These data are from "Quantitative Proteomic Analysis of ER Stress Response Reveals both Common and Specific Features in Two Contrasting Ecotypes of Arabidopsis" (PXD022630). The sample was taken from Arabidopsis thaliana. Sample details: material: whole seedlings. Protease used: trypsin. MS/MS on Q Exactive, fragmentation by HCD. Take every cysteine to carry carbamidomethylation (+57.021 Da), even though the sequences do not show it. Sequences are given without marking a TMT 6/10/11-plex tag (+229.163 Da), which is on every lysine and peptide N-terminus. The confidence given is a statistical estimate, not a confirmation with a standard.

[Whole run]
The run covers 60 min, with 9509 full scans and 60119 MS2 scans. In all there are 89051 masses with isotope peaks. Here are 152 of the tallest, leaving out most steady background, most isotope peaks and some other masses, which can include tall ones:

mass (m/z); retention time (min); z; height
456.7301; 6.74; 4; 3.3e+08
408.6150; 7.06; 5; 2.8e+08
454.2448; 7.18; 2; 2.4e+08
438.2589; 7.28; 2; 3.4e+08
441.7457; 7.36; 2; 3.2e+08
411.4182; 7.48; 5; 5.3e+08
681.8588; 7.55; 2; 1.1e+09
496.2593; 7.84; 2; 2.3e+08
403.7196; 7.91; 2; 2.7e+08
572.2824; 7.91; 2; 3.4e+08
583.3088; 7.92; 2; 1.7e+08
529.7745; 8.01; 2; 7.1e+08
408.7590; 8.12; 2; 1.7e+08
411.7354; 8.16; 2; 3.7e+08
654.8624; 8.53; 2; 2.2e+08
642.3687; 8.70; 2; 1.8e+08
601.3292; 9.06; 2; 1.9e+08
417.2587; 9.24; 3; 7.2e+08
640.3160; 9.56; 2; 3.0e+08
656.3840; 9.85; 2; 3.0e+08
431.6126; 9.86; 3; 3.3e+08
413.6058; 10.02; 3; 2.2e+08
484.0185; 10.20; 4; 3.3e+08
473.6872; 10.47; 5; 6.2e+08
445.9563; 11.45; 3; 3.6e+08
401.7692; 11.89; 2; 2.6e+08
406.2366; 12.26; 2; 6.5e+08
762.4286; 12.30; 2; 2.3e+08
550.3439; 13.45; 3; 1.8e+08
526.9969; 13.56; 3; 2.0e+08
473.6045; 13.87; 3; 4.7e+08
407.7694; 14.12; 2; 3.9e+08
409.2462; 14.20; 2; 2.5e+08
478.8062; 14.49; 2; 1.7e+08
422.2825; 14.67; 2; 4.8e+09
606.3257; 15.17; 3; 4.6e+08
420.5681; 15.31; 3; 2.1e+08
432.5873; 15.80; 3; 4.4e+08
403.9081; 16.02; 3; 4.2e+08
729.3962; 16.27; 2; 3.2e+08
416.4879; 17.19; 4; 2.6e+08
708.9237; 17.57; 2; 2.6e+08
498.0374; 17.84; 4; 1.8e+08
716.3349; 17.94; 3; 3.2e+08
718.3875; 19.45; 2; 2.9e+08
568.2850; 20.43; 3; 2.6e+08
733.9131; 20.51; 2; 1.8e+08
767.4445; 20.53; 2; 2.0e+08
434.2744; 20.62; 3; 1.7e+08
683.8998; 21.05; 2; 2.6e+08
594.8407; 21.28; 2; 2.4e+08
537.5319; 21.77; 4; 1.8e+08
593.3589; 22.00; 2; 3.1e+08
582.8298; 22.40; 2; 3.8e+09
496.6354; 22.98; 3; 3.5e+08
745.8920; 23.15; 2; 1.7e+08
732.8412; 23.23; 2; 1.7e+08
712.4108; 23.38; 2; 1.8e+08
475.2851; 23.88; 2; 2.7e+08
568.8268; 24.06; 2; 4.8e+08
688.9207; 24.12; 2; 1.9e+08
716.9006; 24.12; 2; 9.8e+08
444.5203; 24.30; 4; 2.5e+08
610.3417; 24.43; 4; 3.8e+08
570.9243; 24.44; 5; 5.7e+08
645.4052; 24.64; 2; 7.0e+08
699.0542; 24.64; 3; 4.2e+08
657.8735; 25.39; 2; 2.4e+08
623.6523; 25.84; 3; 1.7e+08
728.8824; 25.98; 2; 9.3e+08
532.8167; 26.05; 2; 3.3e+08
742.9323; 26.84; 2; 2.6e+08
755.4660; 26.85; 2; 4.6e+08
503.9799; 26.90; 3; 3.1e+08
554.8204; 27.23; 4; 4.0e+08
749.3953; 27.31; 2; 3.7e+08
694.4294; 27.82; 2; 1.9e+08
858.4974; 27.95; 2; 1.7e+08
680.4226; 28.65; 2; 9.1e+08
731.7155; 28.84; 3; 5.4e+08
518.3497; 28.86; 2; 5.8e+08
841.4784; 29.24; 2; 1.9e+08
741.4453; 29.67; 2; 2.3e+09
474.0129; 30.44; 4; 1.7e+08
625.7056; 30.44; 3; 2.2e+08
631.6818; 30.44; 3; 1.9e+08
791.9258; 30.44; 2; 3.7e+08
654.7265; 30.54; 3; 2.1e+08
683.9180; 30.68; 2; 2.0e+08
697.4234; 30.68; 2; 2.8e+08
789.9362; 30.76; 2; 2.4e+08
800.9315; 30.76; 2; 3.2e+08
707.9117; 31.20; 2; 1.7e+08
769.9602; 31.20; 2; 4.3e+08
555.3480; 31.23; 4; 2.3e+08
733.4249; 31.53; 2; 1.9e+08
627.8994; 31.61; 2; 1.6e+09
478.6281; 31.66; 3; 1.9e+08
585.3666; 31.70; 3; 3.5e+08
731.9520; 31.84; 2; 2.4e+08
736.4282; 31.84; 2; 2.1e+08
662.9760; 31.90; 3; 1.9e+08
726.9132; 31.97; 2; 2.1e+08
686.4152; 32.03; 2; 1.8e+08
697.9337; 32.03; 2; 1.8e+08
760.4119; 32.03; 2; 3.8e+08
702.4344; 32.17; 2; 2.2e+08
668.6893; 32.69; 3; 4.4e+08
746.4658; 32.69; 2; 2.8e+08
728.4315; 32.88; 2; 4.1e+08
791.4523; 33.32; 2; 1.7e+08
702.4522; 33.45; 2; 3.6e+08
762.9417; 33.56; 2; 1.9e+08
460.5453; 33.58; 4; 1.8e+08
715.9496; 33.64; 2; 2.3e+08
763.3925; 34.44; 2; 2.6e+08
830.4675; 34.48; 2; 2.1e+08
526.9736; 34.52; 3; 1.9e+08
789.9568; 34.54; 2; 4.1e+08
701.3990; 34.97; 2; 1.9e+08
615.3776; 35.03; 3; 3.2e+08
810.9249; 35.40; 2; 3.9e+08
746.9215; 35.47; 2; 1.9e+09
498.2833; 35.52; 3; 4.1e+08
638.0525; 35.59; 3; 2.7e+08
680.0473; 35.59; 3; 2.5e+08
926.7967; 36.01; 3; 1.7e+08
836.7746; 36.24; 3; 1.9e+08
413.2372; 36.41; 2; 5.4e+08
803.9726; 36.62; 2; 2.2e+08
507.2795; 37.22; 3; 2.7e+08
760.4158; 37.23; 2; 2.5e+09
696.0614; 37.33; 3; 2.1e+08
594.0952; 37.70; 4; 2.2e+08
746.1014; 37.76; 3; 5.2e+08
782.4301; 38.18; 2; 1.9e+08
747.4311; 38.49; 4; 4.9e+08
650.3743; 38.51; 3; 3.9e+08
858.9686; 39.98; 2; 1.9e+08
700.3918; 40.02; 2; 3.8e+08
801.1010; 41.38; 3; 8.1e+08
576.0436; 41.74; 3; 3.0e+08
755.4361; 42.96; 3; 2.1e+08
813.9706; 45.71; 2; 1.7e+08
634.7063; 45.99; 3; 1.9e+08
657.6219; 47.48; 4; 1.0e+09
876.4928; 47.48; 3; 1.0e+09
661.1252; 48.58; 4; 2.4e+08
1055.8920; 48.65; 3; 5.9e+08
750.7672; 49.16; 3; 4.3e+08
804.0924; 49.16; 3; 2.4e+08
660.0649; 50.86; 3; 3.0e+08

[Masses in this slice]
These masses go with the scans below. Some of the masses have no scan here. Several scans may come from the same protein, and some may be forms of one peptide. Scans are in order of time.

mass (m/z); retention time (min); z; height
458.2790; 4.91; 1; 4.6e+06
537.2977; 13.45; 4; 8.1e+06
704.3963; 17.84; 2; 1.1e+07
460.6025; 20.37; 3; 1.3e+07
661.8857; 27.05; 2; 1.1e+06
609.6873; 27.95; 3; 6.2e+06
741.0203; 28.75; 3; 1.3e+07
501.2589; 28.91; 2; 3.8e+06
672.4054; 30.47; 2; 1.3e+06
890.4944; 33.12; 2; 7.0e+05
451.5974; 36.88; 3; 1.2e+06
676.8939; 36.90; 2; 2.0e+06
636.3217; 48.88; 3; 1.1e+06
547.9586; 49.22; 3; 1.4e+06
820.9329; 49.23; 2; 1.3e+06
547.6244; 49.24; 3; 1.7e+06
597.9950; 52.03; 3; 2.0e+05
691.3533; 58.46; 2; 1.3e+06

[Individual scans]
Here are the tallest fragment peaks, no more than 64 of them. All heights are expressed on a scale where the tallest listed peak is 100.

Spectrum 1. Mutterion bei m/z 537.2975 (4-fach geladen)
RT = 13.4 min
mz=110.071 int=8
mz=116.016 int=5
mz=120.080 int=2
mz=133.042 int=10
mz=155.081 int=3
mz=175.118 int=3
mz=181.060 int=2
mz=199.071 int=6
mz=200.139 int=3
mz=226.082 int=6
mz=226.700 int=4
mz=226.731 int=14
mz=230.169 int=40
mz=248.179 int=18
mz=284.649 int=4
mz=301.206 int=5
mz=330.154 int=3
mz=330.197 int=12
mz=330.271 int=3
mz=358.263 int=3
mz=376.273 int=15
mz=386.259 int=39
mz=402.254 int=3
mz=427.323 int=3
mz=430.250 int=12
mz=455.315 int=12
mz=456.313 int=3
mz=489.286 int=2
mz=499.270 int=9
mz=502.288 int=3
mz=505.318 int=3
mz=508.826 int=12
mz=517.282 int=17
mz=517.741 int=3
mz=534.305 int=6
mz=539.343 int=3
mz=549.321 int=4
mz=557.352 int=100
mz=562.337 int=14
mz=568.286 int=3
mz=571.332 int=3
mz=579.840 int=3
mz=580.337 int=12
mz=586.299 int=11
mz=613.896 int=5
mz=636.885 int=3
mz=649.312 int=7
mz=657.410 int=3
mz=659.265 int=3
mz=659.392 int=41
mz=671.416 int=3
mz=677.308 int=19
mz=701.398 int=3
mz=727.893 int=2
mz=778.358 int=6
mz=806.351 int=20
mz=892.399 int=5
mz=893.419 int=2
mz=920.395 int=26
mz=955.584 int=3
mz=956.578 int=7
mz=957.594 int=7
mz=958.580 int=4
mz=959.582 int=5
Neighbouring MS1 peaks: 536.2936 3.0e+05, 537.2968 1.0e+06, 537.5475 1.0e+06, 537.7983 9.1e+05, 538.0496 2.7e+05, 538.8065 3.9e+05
What each peak is: {"376.27": "y1", "505.32": "y2", "562.34": "y3", "659.39": "y4", "330.20": "y4^2", "508.83": "y5^2", "557.35": "y6^2", "613.90": "y7^2", "301.21": "b1", "430.25": "b2", "517.28": "b3", "677.31": "b4", "806.35": "b5", "920.40": "b6", "358.26": "y1-H2O", "499.27": "b3-H2O", "402.25": "a2", "489.29": "a3", "649.31": "a4", "778.36": "a5", "892.40": "a6", "155.08": "internal PG", "427.32": "internal PK-CO", "455.32": "internal PK", "133.04": "imm. C(cam)", "230.17": "cleaved tag", "456.31": "internal PK 13C"}
ID: AESCENLPKPGEK
P(correct): 99%
Not ruled out: n/a
Source protein: Leucine--tRNA ligase, cytoplasmic (At1g09620, F4I116)

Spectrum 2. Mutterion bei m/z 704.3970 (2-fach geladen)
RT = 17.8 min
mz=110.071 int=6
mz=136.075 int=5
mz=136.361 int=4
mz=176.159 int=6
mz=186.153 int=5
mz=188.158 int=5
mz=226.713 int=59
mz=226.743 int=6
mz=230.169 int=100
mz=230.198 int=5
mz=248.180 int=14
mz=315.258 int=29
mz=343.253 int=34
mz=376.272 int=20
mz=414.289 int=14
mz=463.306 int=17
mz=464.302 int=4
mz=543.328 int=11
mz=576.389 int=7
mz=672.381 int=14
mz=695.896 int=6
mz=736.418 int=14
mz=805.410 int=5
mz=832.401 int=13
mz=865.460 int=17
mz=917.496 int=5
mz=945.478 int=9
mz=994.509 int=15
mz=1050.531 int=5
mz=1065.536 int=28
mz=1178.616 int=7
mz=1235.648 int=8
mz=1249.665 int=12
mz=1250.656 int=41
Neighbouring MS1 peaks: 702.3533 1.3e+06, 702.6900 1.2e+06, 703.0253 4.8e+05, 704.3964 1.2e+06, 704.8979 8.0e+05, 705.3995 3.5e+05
What each peak is: {"376.27": "y1", "463.31": "y2", "576.39": "y3", "736.42": "y4", "865.46": "y5", "994.51": "y6", "1065.54": "y7", "343.25": "b1", "414.29": "b2", "543.33": "b3", "672.38": "b4", "832.40": "b5", "945.48": "b6", "315.26": "a1", "917.50": "a6", "230.17": "cleaved tag", "464.30": "y2 13C"}
ID: IAEECLSK
P(correct): 99%
Not ruled out: n/a
Source protein: Leucine--tRNA ligase, cytoplasmic (At1g09620, F4I116)

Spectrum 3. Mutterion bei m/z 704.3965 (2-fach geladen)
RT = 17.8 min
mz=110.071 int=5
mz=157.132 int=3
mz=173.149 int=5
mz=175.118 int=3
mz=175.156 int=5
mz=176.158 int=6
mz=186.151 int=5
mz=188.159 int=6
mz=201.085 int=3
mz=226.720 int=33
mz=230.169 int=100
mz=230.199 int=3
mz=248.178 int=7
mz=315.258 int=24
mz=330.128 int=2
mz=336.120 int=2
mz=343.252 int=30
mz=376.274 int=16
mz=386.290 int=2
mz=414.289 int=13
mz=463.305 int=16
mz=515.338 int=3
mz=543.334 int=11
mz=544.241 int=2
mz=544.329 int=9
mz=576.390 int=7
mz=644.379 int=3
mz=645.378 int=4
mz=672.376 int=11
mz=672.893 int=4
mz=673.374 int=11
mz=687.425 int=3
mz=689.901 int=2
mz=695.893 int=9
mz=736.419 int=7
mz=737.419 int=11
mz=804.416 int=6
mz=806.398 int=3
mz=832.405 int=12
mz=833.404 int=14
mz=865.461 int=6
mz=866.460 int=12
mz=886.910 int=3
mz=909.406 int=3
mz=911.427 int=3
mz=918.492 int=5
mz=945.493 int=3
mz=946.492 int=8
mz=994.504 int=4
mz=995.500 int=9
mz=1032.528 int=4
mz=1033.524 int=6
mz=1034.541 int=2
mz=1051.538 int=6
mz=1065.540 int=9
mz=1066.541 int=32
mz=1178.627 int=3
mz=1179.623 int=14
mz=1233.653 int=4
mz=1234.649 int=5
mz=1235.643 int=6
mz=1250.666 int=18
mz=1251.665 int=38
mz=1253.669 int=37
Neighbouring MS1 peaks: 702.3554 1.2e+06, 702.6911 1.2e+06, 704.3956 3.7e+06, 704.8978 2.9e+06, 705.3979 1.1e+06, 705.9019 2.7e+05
The same precursor as scan 2 and at about the same time. Shared peaks include that scan's b6, y1, y2, y3, y4, y5, y6 and y7.
What each peak is: {"376.27": "y1", "463.31": "y2", "576.39": "y3", "736.42": "y4", "865.46": "y5", "994.50": "y6", "1065.54": "y7", "343.25": "b1", "414.29": "b2", "543.33": "b3", "672.38": "b4", "832.41": "b5", "945.49": "b6", "1032.53": "b7", "315.26": "a1", "515.34": "a3", "644.38": "a4", "804.42": "a5", "330.13": "internal AEE", "230.17": "cleaved tag"}
ID: IAEECLSK
P(correct): 99%
Not ruled out: n/a
Source protein: Leucine--tRNA ligase, cytoplasmic (At1g09620, F4I116)

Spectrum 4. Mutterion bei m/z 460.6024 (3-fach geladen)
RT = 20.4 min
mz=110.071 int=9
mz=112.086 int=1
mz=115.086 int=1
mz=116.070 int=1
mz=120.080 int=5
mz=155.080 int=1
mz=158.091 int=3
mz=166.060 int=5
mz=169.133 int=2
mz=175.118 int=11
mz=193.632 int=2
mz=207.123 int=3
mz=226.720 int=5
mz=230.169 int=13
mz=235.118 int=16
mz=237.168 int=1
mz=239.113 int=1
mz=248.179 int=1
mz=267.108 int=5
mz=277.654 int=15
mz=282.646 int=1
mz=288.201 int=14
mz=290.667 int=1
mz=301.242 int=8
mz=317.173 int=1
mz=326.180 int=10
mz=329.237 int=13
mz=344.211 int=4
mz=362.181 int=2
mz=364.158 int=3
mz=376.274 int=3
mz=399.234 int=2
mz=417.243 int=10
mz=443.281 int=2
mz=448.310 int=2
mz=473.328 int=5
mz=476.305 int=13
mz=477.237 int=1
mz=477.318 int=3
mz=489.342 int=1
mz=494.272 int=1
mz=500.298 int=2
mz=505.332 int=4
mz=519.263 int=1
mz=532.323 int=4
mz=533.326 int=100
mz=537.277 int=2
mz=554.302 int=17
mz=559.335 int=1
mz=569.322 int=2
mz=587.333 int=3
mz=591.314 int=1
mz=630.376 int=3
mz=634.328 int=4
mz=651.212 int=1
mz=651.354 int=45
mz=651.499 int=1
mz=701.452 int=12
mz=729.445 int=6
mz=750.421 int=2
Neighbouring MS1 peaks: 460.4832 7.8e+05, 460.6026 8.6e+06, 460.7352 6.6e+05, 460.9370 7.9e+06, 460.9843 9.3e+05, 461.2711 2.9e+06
What each peak is: {"175.12": "y1", "288.20": "y2", "417.24": "y3", "554.30": "y4", "277.65": "y4^2", "651.35": "y5", "326.18": "y5^2", "750.42": "y6", "329.24": "b1", "476.31": "b2", "533.33": "b3", "630.38": "b4", "729.45": "b5", "158.09": "y1-NH3", "399.23": "y3-H2O", "537.28": "y4-NH3", "634.33": "y5-NH3", "317.17": "y5-H2O^2", "301.24": "a1", "448.31": "a2", "505.33": "a3", "701.45": "a5", "155.08": "internal GP", "207.12": "internal PH-CO", "235.12": "internal PH", "239.11": "internal HE-CO", "267.11": "internal HE", "364.16": "internal PHE", "477.24": "internal PHEL", "110.07": "imm. H", "112.09": "imm. R-NH3", "120.08": "imm. F", "230.17": "cleaved tag"}
ID: VFGPVPHELR
P(correct): 99%
Not ruled out: n/a
Source protein: Large ribosomal subunit protein uL14mz (HLP, Q93Z17)

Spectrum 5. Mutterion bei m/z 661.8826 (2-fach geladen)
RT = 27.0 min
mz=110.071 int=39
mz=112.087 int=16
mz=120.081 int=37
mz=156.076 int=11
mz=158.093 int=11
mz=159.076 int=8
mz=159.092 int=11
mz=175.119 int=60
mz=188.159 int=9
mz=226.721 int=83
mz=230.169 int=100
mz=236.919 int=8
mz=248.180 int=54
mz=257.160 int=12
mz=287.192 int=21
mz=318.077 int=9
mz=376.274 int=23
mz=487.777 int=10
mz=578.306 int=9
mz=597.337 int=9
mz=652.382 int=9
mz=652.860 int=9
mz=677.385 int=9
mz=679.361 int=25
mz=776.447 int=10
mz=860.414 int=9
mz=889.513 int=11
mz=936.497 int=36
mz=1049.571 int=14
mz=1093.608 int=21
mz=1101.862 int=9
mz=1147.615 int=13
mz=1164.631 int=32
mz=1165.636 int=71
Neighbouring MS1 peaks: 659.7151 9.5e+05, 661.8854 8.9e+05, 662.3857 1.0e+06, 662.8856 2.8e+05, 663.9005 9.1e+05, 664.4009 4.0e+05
What each peak is: {"175.12": "y1", "889.51": "y9", "287.19": "b1", "679.36": "b5", "936.50": "b8", "158.09": "y1-NH3", "257.16": "y2-NH3", "112.09": "imm. R-NH3", "120.08": "imm. F", "230.17": "cleaved tag"}
ID: GFGSTISGIVR
P(correct): 99%
Not ruled out: n/a
Source protein: Transmembrane CLPTM1 family protein (At5g23575, A0A5S9Y6K4)

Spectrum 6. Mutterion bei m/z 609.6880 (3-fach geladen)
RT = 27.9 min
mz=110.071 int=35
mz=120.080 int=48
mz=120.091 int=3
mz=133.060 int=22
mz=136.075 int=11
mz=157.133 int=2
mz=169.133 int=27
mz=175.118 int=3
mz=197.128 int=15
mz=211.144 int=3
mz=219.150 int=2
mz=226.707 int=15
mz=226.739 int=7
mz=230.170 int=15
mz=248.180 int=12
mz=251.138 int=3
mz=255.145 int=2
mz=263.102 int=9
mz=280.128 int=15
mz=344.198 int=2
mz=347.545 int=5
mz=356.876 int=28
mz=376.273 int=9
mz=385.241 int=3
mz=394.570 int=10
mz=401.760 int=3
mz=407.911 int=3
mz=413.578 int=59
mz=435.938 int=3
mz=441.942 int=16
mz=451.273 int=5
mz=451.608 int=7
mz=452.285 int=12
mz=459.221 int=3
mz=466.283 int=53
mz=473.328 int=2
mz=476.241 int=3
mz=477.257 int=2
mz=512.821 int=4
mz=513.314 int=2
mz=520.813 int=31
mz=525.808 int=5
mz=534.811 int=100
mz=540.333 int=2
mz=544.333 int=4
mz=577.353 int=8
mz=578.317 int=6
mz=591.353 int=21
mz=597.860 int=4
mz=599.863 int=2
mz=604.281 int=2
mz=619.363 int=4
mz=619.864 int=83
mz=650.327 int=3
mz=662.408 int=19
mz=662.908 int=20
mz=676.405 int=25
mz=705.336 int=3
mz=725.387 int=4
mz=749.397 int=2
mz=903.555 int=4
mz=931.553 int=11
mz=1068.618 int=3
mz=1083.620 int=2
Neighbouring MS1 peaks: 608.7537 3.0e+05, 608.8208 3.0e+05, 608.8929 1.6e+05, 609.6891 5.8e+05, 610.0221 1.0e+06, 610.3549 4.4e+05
What each peak is: {"133.06": "y1", "280.13": "y2", "401.76": "b4^2", "931.55": "b5", "466.28": "b5^2", "1068.62": "b6", "534.81": "b6^2", "591.35": "b7^2", "619.86": "b8^2", "676.41": "b9^2", "263.10": "y2-NH3", "459.22": "y4-NH3", "525.81": "b6-H2O^2", "903.56": "a5", "169.13": "internal PV-CO", "197.13": "internal PV", "211.14": "internal LP", "344.20": "internal PVF", "110.07": "imm. H", "120.08": "imm. F", "230.17": "cleaved tag"}
ID: KGGTEHLGLPVFN
P(correct): 99%
Not ruled out: n/a
Source protein: Succinate--CoA ligase [ADP-forming] subunit alpha-2, mitochondrial (At5g23250, Q8LAD2) (or a close relative)

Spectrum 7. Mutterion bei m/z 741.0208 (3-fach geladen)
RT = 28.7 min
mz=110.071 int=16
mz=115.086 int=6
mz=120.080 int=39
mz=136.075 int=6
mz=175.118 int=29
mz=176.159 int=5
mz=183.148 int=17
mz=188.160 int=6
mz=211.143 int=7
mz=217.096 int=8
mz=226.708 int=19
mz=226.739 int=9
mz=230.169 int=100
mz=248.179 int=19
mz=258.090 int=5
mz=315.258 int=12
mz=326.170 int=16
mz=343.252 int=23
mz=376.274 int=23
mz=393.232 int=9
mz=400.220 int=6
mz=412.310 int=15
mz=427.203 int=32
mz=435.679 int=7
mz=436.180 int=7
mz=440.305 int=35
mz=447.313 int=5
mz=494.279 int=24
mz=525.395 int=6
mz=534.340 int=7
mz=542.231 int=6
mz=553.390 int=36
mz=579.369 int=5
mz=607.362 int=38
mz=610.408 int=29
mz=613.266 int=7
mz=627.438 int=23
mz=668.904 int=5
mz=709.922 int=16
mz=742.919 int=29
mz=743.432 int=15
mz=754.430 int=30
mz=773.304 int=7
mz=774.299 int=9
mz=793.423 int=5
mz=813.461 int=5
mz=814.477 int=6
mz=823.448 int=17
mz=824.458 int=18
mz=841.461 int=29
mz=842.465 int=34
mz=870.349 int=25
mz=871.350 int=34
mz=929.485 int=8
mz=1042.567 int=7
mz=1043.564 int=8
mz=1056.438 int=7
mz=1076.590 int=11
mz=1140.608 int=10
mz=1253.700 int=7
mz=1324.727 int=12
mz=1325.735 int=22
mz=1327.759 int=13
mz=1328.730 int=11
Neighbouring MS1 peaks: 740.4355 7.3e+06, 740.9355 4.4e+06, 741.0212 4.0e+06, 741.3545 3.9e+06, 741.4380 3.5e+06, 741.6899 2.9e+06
What each peak is: {"175.12": "y1", "427.20": "y3", "542.23": "y4", "613.27": "y5", "773.30": "y6", "870.35": "y7", "435.68": "y7^2", "393.23": "b1", "494.28": "b2", "607.36": "b3", "754.43": "b4", "841.46": "b5", "823.45": "b5-H2O", "579.37": "a3", "813.46": "a5", "326.17": "internal PLD", "110.07": "imm. H", "120.08": "imm. F", "136.08": "imm. Y", "230.17": "cleaved tag", "436.18": "y7^2 13C", "824.46": "b5-H2O 13C"}
ID: YTIFSPLDGQPCADHDR
P(correct): 99%
Not ruled out: n/a
Source protein: Leucine--tRNA ligase, cytoplasmic (At1g09620, F4I116)

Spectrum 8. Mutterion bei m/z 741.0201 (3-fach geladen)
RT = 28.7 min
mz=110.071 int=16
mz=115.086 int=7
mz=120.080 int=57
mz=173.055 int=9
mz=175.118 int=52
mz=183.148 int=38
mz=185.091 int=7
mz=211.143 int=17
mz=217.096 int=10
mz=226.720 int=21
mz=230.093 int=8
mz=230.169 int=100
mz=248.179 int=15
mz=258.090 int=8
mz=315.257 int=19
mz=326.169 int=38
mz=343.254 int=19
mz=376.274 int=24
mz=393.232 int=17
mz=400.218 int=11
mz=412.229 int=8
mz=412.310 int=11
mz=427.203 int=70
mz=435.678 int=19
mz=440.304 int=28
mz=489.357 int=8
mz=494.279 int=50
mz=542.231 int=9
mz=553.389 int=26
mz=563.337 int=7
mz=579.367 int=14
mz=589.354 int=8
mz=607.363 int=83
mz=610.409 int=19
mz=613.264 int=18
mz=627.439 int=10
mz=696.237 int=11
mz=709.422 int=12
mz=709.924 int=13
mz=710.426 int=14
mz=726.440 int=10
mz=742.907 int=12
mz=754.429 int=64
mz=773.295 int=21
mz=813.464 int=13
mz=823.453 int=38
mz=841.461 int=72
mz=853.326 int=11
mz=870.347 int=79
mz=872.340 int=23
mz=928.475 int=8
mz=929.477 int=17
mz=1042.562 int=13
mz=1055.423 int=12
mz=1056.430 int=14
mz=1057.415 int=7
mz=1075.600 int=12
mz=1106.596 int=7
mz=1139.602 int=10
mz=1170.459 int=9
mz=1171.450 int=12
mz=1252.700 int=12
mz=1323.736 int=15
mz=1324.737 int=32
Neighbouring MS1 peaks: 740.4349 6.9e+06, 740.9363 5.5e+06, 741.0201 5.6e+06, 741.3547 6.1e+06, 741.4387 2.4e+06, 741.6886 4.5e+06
The same precursor as scan 7 and at about the same time. Shared peaks include that scan's b5, y1, y3, y4, y5, y6, y7 and y7^2.
What each peak is: {"175.12": "y1", "427.20": "y3", "542.23": "y4", "613.26": "y5", "773.30": "y6", "870.35": "y7", "435.68": "y7^2", "1055.42": "y9", "1170.46": "y10", "393.23": "b1", "494.28": "b2", "607.36": "b3", "754.43": "b4", "841.46": "b5", "853.33": "y7-NH3", "589.35": "b3-H2O", "823.45": "b5-H2O", "579.37": "a3", "726.44": "a4", "813.46": "a5", "173.06": "internal DG", "183.15": "internal PL-CO", "185.09": "internal SP", "211.14": "internal PL", "230.09": "internal PC-CO", "258.09": "internal PC", "326.17": "internal PLD", "696.24": "internal PCADHD", "110.07": "imm. H", "120.08": "imm. F", "230.17": "cleaved tag", "1056.43": "y9 13C", "1171.45": "y10 13C"}
ID: YTIFSPLDGQPCADHDR
P(correct): 99%
Not ruled out: n/a
Source protein: Leucine--tRNA ligase, cytoplasmic (At1g09620, F4I116)

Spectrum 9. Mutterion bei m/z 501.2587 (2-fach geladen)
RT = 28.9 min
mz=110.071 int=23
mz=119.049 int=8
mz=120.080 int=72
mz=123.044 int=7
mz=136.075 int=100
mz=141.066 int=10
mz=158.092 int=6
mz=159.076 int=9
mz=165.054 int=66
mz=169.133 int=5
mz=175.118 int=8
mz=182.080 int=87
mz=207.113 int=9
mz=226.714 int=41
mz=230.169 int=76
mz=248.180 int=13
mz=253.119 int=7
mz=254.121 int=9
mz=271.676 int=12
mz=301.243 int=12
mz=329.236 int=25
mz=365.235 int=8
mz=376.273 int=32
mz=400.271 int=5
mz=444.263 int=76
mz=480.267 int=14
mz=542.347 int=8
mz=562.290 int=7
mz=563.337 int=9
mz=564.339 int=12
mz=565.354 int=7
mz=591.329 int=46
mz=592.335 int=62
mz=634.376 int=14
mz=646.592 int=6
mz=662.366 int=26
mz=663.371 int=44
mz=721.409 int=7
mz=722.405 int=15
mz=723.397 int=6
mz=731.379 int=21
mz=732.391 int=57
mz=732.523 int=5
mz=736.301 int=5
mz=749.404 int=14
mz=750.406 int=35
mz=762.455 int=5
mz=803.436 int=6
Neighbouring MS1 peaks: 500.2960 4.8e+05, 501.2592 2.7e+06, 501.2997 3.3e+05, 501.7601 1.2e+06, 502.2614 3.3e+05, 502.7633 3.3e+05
What each peak is: {"182.08": "y1", "253.12": "y2", "329.24": "b1", "444.26": "b2", "591.33": "b3", "662.37": "b4", "749.40": "b5", "731.38": "b5-H2O", "301.24": "a1", "563.34": "a3", "634.38": "a4", "721.41": "a5", "141.07": "internal AS-H2O", "159.08": "internal AS", "120.08": "imm. F", "136.08": "imm. Y", "230.17": "cleaved tag"}
ID: VDFASAY
P(correct): 99%
Not ruled out: n/a
Source protein: Leucine--tRNA ligase, cytoplasmic (At1g09620, F4I116)

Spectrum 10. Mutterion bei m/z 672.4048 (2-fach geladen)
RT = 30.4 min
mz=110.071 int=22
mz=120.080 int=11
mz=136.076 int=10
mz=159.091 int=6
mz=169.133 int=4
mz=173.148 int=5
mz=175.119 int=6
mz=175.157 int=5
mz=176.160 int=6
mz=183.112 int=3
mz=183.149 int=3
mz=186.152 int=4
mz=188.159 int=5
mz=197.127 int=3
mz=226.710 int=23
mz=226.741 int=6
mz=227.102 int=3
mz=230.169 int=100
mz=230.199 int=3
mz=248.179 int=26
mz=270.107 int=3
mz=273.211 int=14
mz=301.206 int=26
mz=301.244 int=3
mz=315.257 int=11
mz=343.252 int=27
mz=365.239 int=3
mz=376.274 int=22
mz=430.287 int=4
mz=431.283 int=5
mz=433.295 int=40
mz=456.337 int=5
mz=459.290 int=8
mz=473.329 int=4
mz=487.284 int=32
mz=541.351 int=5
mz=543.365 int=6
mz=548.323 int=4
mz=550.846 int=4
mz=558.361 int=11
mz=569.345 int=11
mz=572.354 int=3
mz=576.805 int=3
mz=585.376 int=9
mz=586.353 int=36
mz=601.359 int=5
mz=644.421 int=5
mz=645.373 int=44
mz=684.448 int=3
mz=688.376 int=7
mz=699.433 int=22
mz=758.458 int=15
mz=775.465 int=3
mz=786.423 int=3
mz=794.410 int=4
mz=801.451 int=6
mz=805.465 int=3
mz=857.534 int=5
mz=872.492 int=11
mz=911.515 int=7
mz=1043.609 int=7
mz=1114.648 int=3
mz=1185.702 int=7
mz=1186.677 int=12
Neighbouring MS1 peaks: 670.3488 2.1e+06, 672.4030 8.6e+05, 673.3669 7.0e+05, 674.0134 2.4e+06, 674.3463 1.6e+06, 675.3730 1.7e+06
What each peak is: {"376.27": "y1", "433.30": "y2", "548.32": "y3", "645.37": "y4", "758.46": "y5", "857.53": "y6", "1043.61": "y7", "301.21": "b1", "487.28": "b2", "586.35": "b3", "699.43": "b4", "911.52": "b6", "273.21": "a1", "459.29": "a2", "558.36": "a3", "270.11": "internal PDG", "159.09": "imm. W", "230.17": "cleaved tag"}
ID: AWVLPDGK
P(correct): 99%
Not ruled out: n/a
Source protein: Leucine--tRNA ligase, cytoplasmic (At1g09620, F4I116)

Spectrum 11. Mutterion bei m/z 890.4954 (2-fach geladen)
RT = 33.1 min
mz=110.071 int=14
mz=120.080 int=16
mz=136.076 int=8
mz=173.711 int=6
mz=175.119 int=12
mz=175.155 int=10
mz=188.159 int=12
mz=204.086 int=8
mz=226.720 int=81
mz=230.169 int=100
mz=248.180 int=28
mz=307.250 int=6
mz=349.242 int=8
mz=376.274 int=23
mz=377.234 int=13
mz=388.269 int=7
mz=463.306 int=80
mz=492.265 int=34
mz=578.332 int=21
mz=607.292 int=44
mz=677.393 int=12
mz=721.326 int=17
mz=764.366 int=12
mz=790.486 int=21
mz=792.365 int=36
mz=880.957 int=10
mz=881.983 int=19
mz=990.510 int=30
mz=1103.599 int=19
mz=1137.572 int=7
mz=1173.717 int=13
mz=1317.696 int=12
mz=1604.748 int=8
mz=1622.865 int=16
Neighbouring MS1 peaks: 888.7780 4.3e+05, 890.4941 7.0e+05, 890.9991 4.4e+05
What each peak is: {"376.27": "y1", "463.31": "y2", "578.33": "y3", "677.39": "y4", "790.49": "y5", "1173.72": "y9", "377.23": "b1", "492.27": "b2", "607.29": "b3", "721.33": "b4", "792.37": "b5", "990.51": "b7", "1103.60": "b8", "1317.70": "b10", "349.24": "a1", "764.37": "a5", "881.98": "parent-NH3^2", "120.08": "imm. F", "230.17": "cleaved tag"}
ID: FDDNAVVLVDSK
P(correct): 99%
Not ruled out: n/a
Source protein: Large ribosomal subunit protein uL14mz (HLP, Q93Z17)

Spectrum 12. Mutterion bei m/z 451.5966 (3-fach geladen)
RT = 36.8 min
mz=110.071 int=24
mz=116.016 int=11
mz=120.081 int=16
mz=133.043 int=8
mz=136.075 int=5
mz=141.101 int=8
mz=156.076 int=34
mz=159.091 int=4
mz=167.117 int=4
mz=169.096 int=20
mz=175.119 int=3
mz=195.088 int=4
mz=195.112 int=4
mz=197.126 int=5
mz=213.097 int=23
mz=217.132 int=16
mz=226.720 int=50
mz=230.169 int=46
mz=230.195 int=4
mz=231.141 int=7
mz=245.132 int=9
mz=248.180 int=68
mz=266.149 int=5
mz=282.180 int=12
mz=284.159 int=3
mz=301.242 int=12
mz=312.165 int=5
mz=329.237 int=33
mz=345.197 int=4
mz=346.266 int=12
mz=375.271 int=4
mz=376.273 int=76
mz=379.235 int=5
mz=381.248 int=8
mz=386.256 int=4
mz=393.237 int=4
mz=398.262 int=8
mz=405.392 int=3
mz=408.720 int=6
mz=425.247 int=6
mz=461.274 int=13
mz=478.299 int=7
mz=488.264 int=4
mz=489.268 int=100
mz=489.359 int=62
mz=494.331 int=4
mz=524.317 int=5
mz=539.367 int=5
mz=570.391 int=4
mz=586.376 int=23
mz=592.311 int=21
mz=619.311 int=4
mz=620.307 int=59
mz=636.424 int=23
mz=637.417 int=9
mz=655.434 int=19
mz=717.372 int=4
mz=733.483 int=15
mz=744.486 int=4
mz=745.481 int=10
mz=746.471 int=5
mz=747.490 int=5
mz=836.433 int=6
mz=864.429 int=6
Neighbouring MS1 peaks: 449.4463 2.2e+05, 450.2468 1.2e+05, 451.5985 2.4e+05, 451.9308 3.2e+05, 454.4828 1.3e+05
What each peak is: {"376.27": "y1", "489.36": "y2", "636.42": "y3", "733.48": "y4", "329.24": "b1", "489.27": "b2", "620.31": "b3", "717.37": "b4", "864.43": "b5", "301.24": "a1", "461.27": "a2", "592.31": "a3", "836.43": "a5", "217.13": "internal PF-CO", "245.13": "internal PF", "120.08": "imm. F", "133.04": "imm. C(cam)", "230.17": "cleaved tag", "637.42": "y3 13C"}
ID: VCMPFLK
P(correct): 99%
Not ruled out: n/a
Source protein: Leucine--tRNA ligase, cytoplasmic (At1g09620, F4I116)

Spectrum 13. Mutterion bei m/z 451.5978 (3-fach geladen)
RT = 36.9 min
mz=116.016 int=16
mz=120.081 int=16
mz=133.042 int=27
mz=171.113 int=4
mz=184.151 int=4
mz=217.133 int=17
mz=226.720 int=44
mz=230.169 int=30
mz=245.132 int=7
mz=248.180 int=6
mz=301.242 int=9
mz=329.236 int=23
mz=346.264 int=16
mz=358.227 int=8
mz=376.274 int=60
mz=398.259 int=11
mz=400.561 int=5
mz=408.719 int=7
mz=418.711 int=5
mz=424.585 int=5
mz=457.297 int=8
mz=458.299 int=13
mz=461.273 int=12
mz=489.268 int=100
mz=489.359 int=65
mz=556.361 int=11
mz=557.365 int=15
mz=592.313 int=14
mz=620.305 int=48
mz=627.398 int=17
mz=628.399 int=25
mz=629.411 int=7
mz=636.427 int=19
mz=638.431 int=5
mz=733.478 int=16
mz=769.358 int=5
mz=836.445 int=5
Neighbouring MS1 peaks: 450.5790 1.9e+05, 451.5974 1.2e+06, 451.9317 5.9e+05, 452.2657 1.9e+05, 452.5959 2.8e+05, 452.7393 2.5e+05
The same precursor as scan 12 and at about the same time. Shared peaks include that scan's b1, b2, b3, y1, y2, y3 and y4.
What each peak is: {"376.27": "y1", "489.36": "y2", "636.43": "y3", "733.48": "y4", "329.24": "b1", "489.27": "b2", "620.31": "b3", "301.24": "a1", "461.27": "a2", "592.31": "a3", "217.13": "internal PF-CO", "245.13": "internal PF", "120.08": "imm. F", "133.04": "imm. C(cam)", "230.17": "cleaved tag"}
ID: VCMPFLK
P(correct): 99%
Not ruled out: n/a
Source protein: Leucine--tRNA ligase, cytoplasmic (At1g09620, F4I116)

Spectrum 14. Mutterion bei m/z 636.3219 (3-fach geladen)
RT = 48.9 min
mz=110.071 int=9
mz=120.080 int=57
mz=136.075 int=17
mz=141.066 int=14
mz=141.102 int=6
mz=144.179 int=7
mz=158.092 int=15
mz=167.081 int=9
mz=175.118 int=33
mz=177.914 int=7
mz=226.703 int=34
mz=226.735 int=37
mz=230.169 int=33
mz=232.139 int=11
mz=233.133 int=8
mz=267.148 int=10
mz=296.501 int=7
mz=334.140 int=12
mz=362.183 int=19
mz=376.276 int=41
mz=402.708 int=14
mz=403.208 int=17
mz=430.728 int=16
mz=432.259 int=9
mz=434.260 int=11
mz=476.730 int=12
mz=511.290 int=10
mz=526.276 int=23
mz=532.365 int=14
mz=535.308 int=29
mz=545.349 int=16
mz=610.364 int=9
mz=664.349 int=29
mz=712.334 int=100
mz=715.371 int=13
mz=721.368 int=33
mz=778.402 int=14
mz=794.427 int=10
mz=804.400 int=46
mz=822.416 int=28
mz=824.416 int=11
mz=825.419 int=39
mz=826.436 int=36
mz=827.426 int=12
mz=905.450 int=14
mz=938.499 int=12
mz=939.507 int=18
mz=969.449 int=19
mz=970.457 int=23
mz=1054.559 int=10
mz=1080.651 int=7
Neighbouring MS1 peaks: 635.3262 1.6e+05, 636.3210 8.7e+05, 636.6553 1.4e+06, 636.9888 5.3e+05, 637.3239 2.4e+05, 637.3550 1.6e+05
What each peak is: {"175.12": "y1", "232.14": "y2", "526.28": "y4", "712.33": "y6", "825.42": "y7", "938.50": "y8", "434.26": "b2", "535.31": "b3", "664.35": "b4", "721.37": "b5", "822.42": "b6", "969.45": "b7", "158.09": "y1-NH3", "362.18": "y3-NH3", "804.40": "b6-H2O", "905.45": "b7-CH4SO", "794.43": "a6", "334.14": "internal GEF", "120.08": "imm. F", "230.17": "cleaved tag", "826.44": "y7 13C", "827.43": "y7 13C2", "970.46": "b7 13C"}
ID: GFTEGTM[Oxidation]LIGEFFGR
P(correct): 99%
Not ruled out: n/a
Source protein: Leucine--tRNA ligase, cytoplasmic (At1g09620, F4I116)

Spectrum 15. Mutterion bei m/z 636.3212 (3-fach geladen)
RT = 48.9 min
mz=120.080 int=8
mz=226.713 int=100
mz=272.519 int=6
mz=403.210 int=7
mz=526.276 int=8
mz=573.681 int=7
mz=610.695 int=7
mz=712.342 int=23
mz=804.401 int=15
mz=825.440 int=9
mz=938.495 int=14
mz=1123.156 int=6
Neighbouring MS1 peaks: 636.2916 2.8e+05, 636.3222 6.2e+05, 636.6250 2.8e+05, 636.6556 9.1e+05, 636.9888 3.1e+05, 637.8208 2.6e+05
Same precursor as scan 14 and at about the same time. Shared peaks include scan 14's y4, y6 and y8.
What each peak is: {"526.28": "y4", "712.34": "y6", "825.44": "y7", "938.50": "y8", "804.40": "b6-H2O", "120.08": "imm. F"}
ID: GFTEGTM[Oxidation]LIGEFFGR
P(correct): 90%
Not ruled out: n/a
Source protein: Leucine--tRNA ligase, cytoplasmic (At1g09620, F4I116)

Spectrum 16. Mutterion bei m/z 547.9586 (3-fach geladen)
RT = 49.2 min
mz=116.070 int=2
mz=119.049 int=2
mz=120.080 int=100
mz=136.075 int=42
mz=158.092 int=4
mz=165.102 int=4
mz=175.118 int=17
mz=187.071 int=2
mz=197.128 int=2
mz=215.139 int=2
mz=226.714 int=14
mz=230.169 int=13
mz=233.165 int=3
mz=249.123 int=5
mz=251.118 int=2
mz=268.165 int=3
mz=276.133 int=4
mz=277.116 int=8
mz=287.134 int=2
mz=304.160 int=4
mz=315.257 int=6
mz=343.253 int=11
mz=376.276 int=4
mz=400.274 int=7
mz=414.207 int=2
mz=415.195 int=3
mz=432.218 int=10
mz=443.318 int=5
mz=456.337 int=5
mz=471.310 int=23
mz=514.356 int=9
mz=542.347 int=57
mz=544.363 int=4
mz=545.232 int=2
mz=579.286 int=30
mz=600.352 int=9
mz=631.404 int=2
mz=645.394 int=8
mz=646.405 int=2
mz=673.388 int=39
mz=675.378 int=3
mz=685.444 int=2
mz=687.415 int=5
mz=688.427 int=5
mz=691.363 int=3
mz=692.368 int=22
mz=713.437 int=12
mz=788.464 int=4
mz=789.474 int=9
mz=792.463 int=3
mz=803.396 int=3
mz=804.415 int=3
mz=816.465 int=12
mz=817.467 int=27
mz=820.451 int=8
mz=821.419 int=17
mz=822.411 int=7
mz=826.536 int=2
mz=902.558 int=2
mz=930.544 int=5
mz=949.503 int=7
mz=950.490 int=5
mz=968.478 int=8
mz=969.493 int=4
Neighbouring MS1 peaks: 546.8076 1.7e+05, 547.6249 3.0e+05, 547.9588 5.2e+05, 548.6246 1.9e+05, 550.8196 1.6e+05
What each peak is: {"175.12": "y1", "304.16": "y2", "432.22": "y3", "579.29": "y4", "692.37": "y5", "821.42": "y6", "968.48": "y7", "343.25": "b1", "400.27": "b2", "471.31": "b3", "542.35": "b4", "673.39": "b5", "820.45": "b6", "949.50": "b7", "158.09": "y1-NH3", "287.13": "y2-NH3", "414.21": "y3-H2O", "415.20": "y3-NH3", "803.40": "y6-H2O", "315.26": "a1", "443.32": "a3", "514.36": "a4", "645.39": "a5", "792.46": "a6", "249.12": "internal FE-CO", "276.13": "internal FQ", "277.12": "internal FE", "120.08": "imm. F", "230.17": "cleaved tag", "646.41": "a5 13C", "822.41": "y6 13C", "950.49": "b7 13C", "969.49": "y7 13C"}
ID: IGAAMFELFQER isolated at M+1
P(correct): 99%
Not ruled out: n/a
Source protein: Succinate--CoA ligase [ADP-forming] subunit alpha-2, mitochondrial (At5g23250, Q8LAD2)

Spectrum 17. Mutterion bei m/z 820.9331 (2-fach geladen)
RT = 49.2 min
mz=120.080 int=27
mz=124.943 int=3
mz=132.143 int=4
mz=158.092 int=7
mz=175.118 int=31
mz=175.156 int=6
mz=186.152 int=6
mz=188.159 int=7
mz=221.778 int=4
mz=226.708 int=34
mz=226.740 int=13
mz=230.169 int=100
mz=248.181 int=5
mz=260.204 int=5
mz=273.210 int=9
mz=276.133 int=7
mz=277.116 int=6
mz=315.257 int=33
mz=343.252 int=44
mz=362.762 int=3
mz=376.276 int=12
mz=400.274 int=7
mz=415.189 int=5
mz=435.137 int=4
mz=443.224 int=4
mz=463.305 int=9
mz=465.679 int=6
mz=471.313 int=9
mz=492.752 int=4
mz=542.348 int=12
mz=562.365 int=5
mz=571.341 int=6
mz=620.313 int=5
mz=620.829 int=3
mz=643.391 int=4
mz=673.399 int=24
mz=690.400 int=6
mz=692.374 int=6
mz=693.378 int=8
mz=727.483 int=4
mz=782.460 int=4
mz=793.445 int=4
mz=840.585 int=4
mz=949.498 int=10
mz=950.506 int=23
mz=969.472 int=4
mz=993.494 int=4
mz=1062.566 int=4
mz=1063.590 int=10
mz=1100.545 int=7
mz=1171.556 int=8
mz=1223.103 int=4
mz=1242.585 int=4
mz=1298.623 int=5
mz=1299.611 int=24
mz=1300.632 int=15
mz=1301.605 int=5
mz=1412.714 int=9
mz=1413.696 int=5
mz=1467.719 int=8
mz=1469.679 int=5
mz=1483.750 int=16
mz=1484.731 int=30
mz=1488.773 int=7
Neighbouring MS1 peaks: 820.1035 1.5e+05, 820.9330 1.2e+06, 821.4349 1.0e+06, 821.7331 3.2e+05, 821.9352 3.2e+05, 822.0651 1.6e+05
What each peak is: {"175.12": "y1", "692.37": "y5", "1298.62": "y11", "343.25": "b1", "400.27": "b2", "471.31": "b3", "542.35": "b4", "673.40": "b5", "949.50": "b7", "1062.57": "b8", "158.09": "y1-NH3", "415.19": "y3-NH3", "315.26": "a1", "120.08": "imm. F", "230.17": "cleaved tag"}
ID: IGAAMFELFQER
P(correct): 99%
Not ruled out: n/a
Source protein: Succinate--CoA ligase [ADP-forming] subunit alpha-2, mitochondrial (At5g23250, Q8LAD2)

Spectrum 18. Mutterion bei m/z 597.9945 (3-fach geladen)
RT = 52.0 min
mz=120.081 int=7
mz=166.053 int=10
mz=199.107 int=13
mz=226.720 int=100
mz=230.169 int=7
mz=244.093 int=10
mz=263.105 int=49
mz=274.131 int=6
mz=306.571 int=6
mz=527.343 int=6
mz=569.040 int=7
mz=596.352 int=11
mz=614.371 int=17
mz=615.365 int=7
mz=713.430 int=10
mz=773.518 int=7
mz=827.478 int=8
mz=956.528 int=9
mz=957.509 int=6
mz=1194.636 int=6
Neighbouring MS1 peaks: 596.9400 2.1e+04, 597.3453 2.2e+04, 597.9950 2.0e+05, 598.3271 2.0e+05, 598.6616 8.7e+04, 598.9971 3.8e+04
What each peak is: {"166.05": "y1", "263.11": "y2", "527.34": "b3", "614.37": "b4", "713.43": "b5", "827.48": "b6", "956.53": "b7", "199.11": "y2-CH4SO", "596.35": "b4-H2O", "230.17": "cleaved tag", "615.37": "b4 13C"}
ID: SPLSVNEIIYALPM[Oxidation]
P(correct): 99%
Not ruled out: n/a
Source protein: Leucine--tRNA ligase, cytoplasmic (At1g09620, F4I116)

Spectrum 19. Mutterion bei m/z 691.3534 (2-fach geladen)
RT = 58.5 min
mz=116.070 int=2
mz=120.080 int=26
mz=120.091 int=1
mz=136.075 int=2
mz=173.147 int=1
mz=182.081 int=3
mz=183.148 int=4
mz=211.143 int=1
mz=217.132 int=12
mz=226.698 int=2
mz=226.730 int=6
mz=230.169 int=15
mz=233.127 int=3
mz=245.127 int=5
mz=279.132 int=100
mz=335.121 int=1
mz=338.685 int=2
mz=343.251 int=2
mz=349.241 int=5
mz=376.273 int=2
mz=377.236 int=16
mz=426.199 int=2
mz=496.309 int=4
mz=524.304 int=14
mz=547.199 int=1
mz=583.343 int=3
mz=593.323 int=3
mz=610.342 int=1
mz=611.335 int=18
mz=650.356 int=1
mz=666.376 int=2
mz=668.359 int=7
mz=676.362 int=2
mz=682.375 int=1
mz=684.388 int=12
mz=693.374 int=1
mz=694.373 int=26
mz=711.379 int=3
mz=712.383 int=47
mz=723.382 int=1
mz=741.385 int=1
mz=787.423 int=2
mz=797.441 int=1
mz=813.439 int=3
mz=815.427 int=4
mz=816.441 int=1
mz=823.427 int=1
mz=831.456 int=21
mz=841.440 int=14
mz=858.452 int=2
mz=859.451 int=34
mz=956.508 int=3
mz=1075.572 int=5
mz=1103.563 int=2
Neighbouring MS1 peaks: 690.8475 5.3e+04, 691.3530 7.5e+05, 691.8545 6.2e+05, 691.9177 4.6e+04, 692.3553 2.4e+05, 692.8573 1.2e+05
What each peak is: {"182.08": "y1", "279.13": "y2", "426.20": "y3", "377.24": "b1", "524.30": "b2", "611.34": "b3", "712.38": "b4", "859.45": "b5", "956.51": "b6", "1103.56": "b7", "593.32": "b3-H2O", "694.37": "b4-H2O", "841.44": "b5-H2O", "349.24": "a1", "496.31": "a2", "583.34": "a3", "684.39": "a4", "831.46": "a5", "1075.57": "a7", "217.13": "internal FP-CO", "245.13": "internal FP", "120.08": "imm. F", "136.08": "imm. Y", "230.17": "cleaved tag"}
ID: FFSTFPFPY
P(correct): 99%
Not ruled out: n/a
Source protein: Leucine--tRNA ligase, cytoplasmic (At1g09620, F4I116)

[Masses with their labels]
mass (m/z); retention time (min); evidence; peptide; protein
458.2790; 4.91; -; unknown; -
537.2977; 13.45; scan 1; AESCENLPKPGEK; At1g09620
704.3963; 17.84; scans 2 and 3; IAEECLSK; At1g09620
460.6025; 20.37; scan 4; VFGPVPHELR; HLP
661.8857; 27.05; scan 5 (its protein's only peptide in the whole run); GFGSTISGIVR; Transmembrane CLPTM1 family protein (A0A5S9Y6K4) (rests on one peptide)
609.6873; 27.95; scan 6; KGGTEHLGLPVFN; At5g23250 (or a close relative)
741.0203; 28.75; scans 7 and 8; YTIFSPLDGQPCADHDR; At1g09620
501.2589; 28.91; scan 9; VDFASAY; At1g09620
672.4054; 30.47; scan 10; AWVLPDGK; At1g09620
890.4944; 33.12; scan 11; FDDNAVVLVDSK; HLP
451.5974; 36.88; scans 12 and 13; VCMPFLK; At1g09620
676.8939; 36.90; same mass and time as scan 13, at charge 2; VCMPFLK; At1g09620
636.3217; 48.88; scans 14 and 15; GFTEGTM[Oxidation]LIGEFFGR; At1g09620
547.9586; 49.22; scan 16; IGAAMFELFQER isolated at M+1; At5g23250
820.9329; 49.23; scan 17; IGAAMFELFQER; At5g23250
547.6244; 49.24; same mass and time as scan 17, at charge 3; IGAAMFELFQER; At5g23250
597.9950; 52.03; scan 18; SPLSVNEIIYALPM[Oxidation]; At1g09620
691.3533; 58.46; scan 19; FFSTFPFPY; At1g09620

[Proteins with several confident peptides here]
- Scans 1, 2, 3, 7, 8, 9, 10, 12, 13, 14, 15, 18 and 19: 9 peptides of Leucine--tRNA ligase, cytoplasmic (At1g09620, F4I116). These scans cover residues 33-54, 70-76, 241-257, 309-316, 368-381, 474-488, 545-552 and 998-1004 of its 1091 residues.
- Scans 4 and 11: 2 peptides of Large ribosomal subunit protein uL14mz (HLP, Q93Z17). These scans cover residues 123-134 and 149-158 of its 173 residues.
- Scans 6, 16 and 17: 2 peptides of Succinate--CoA ligase [ADP-forming] subunit alpha-2, mitochondrial (At5g23250, Q8LAD2). These scans cover residues 87-99 and 326-337 of its 341 residues. 1 of the peptides could also come from a close relative.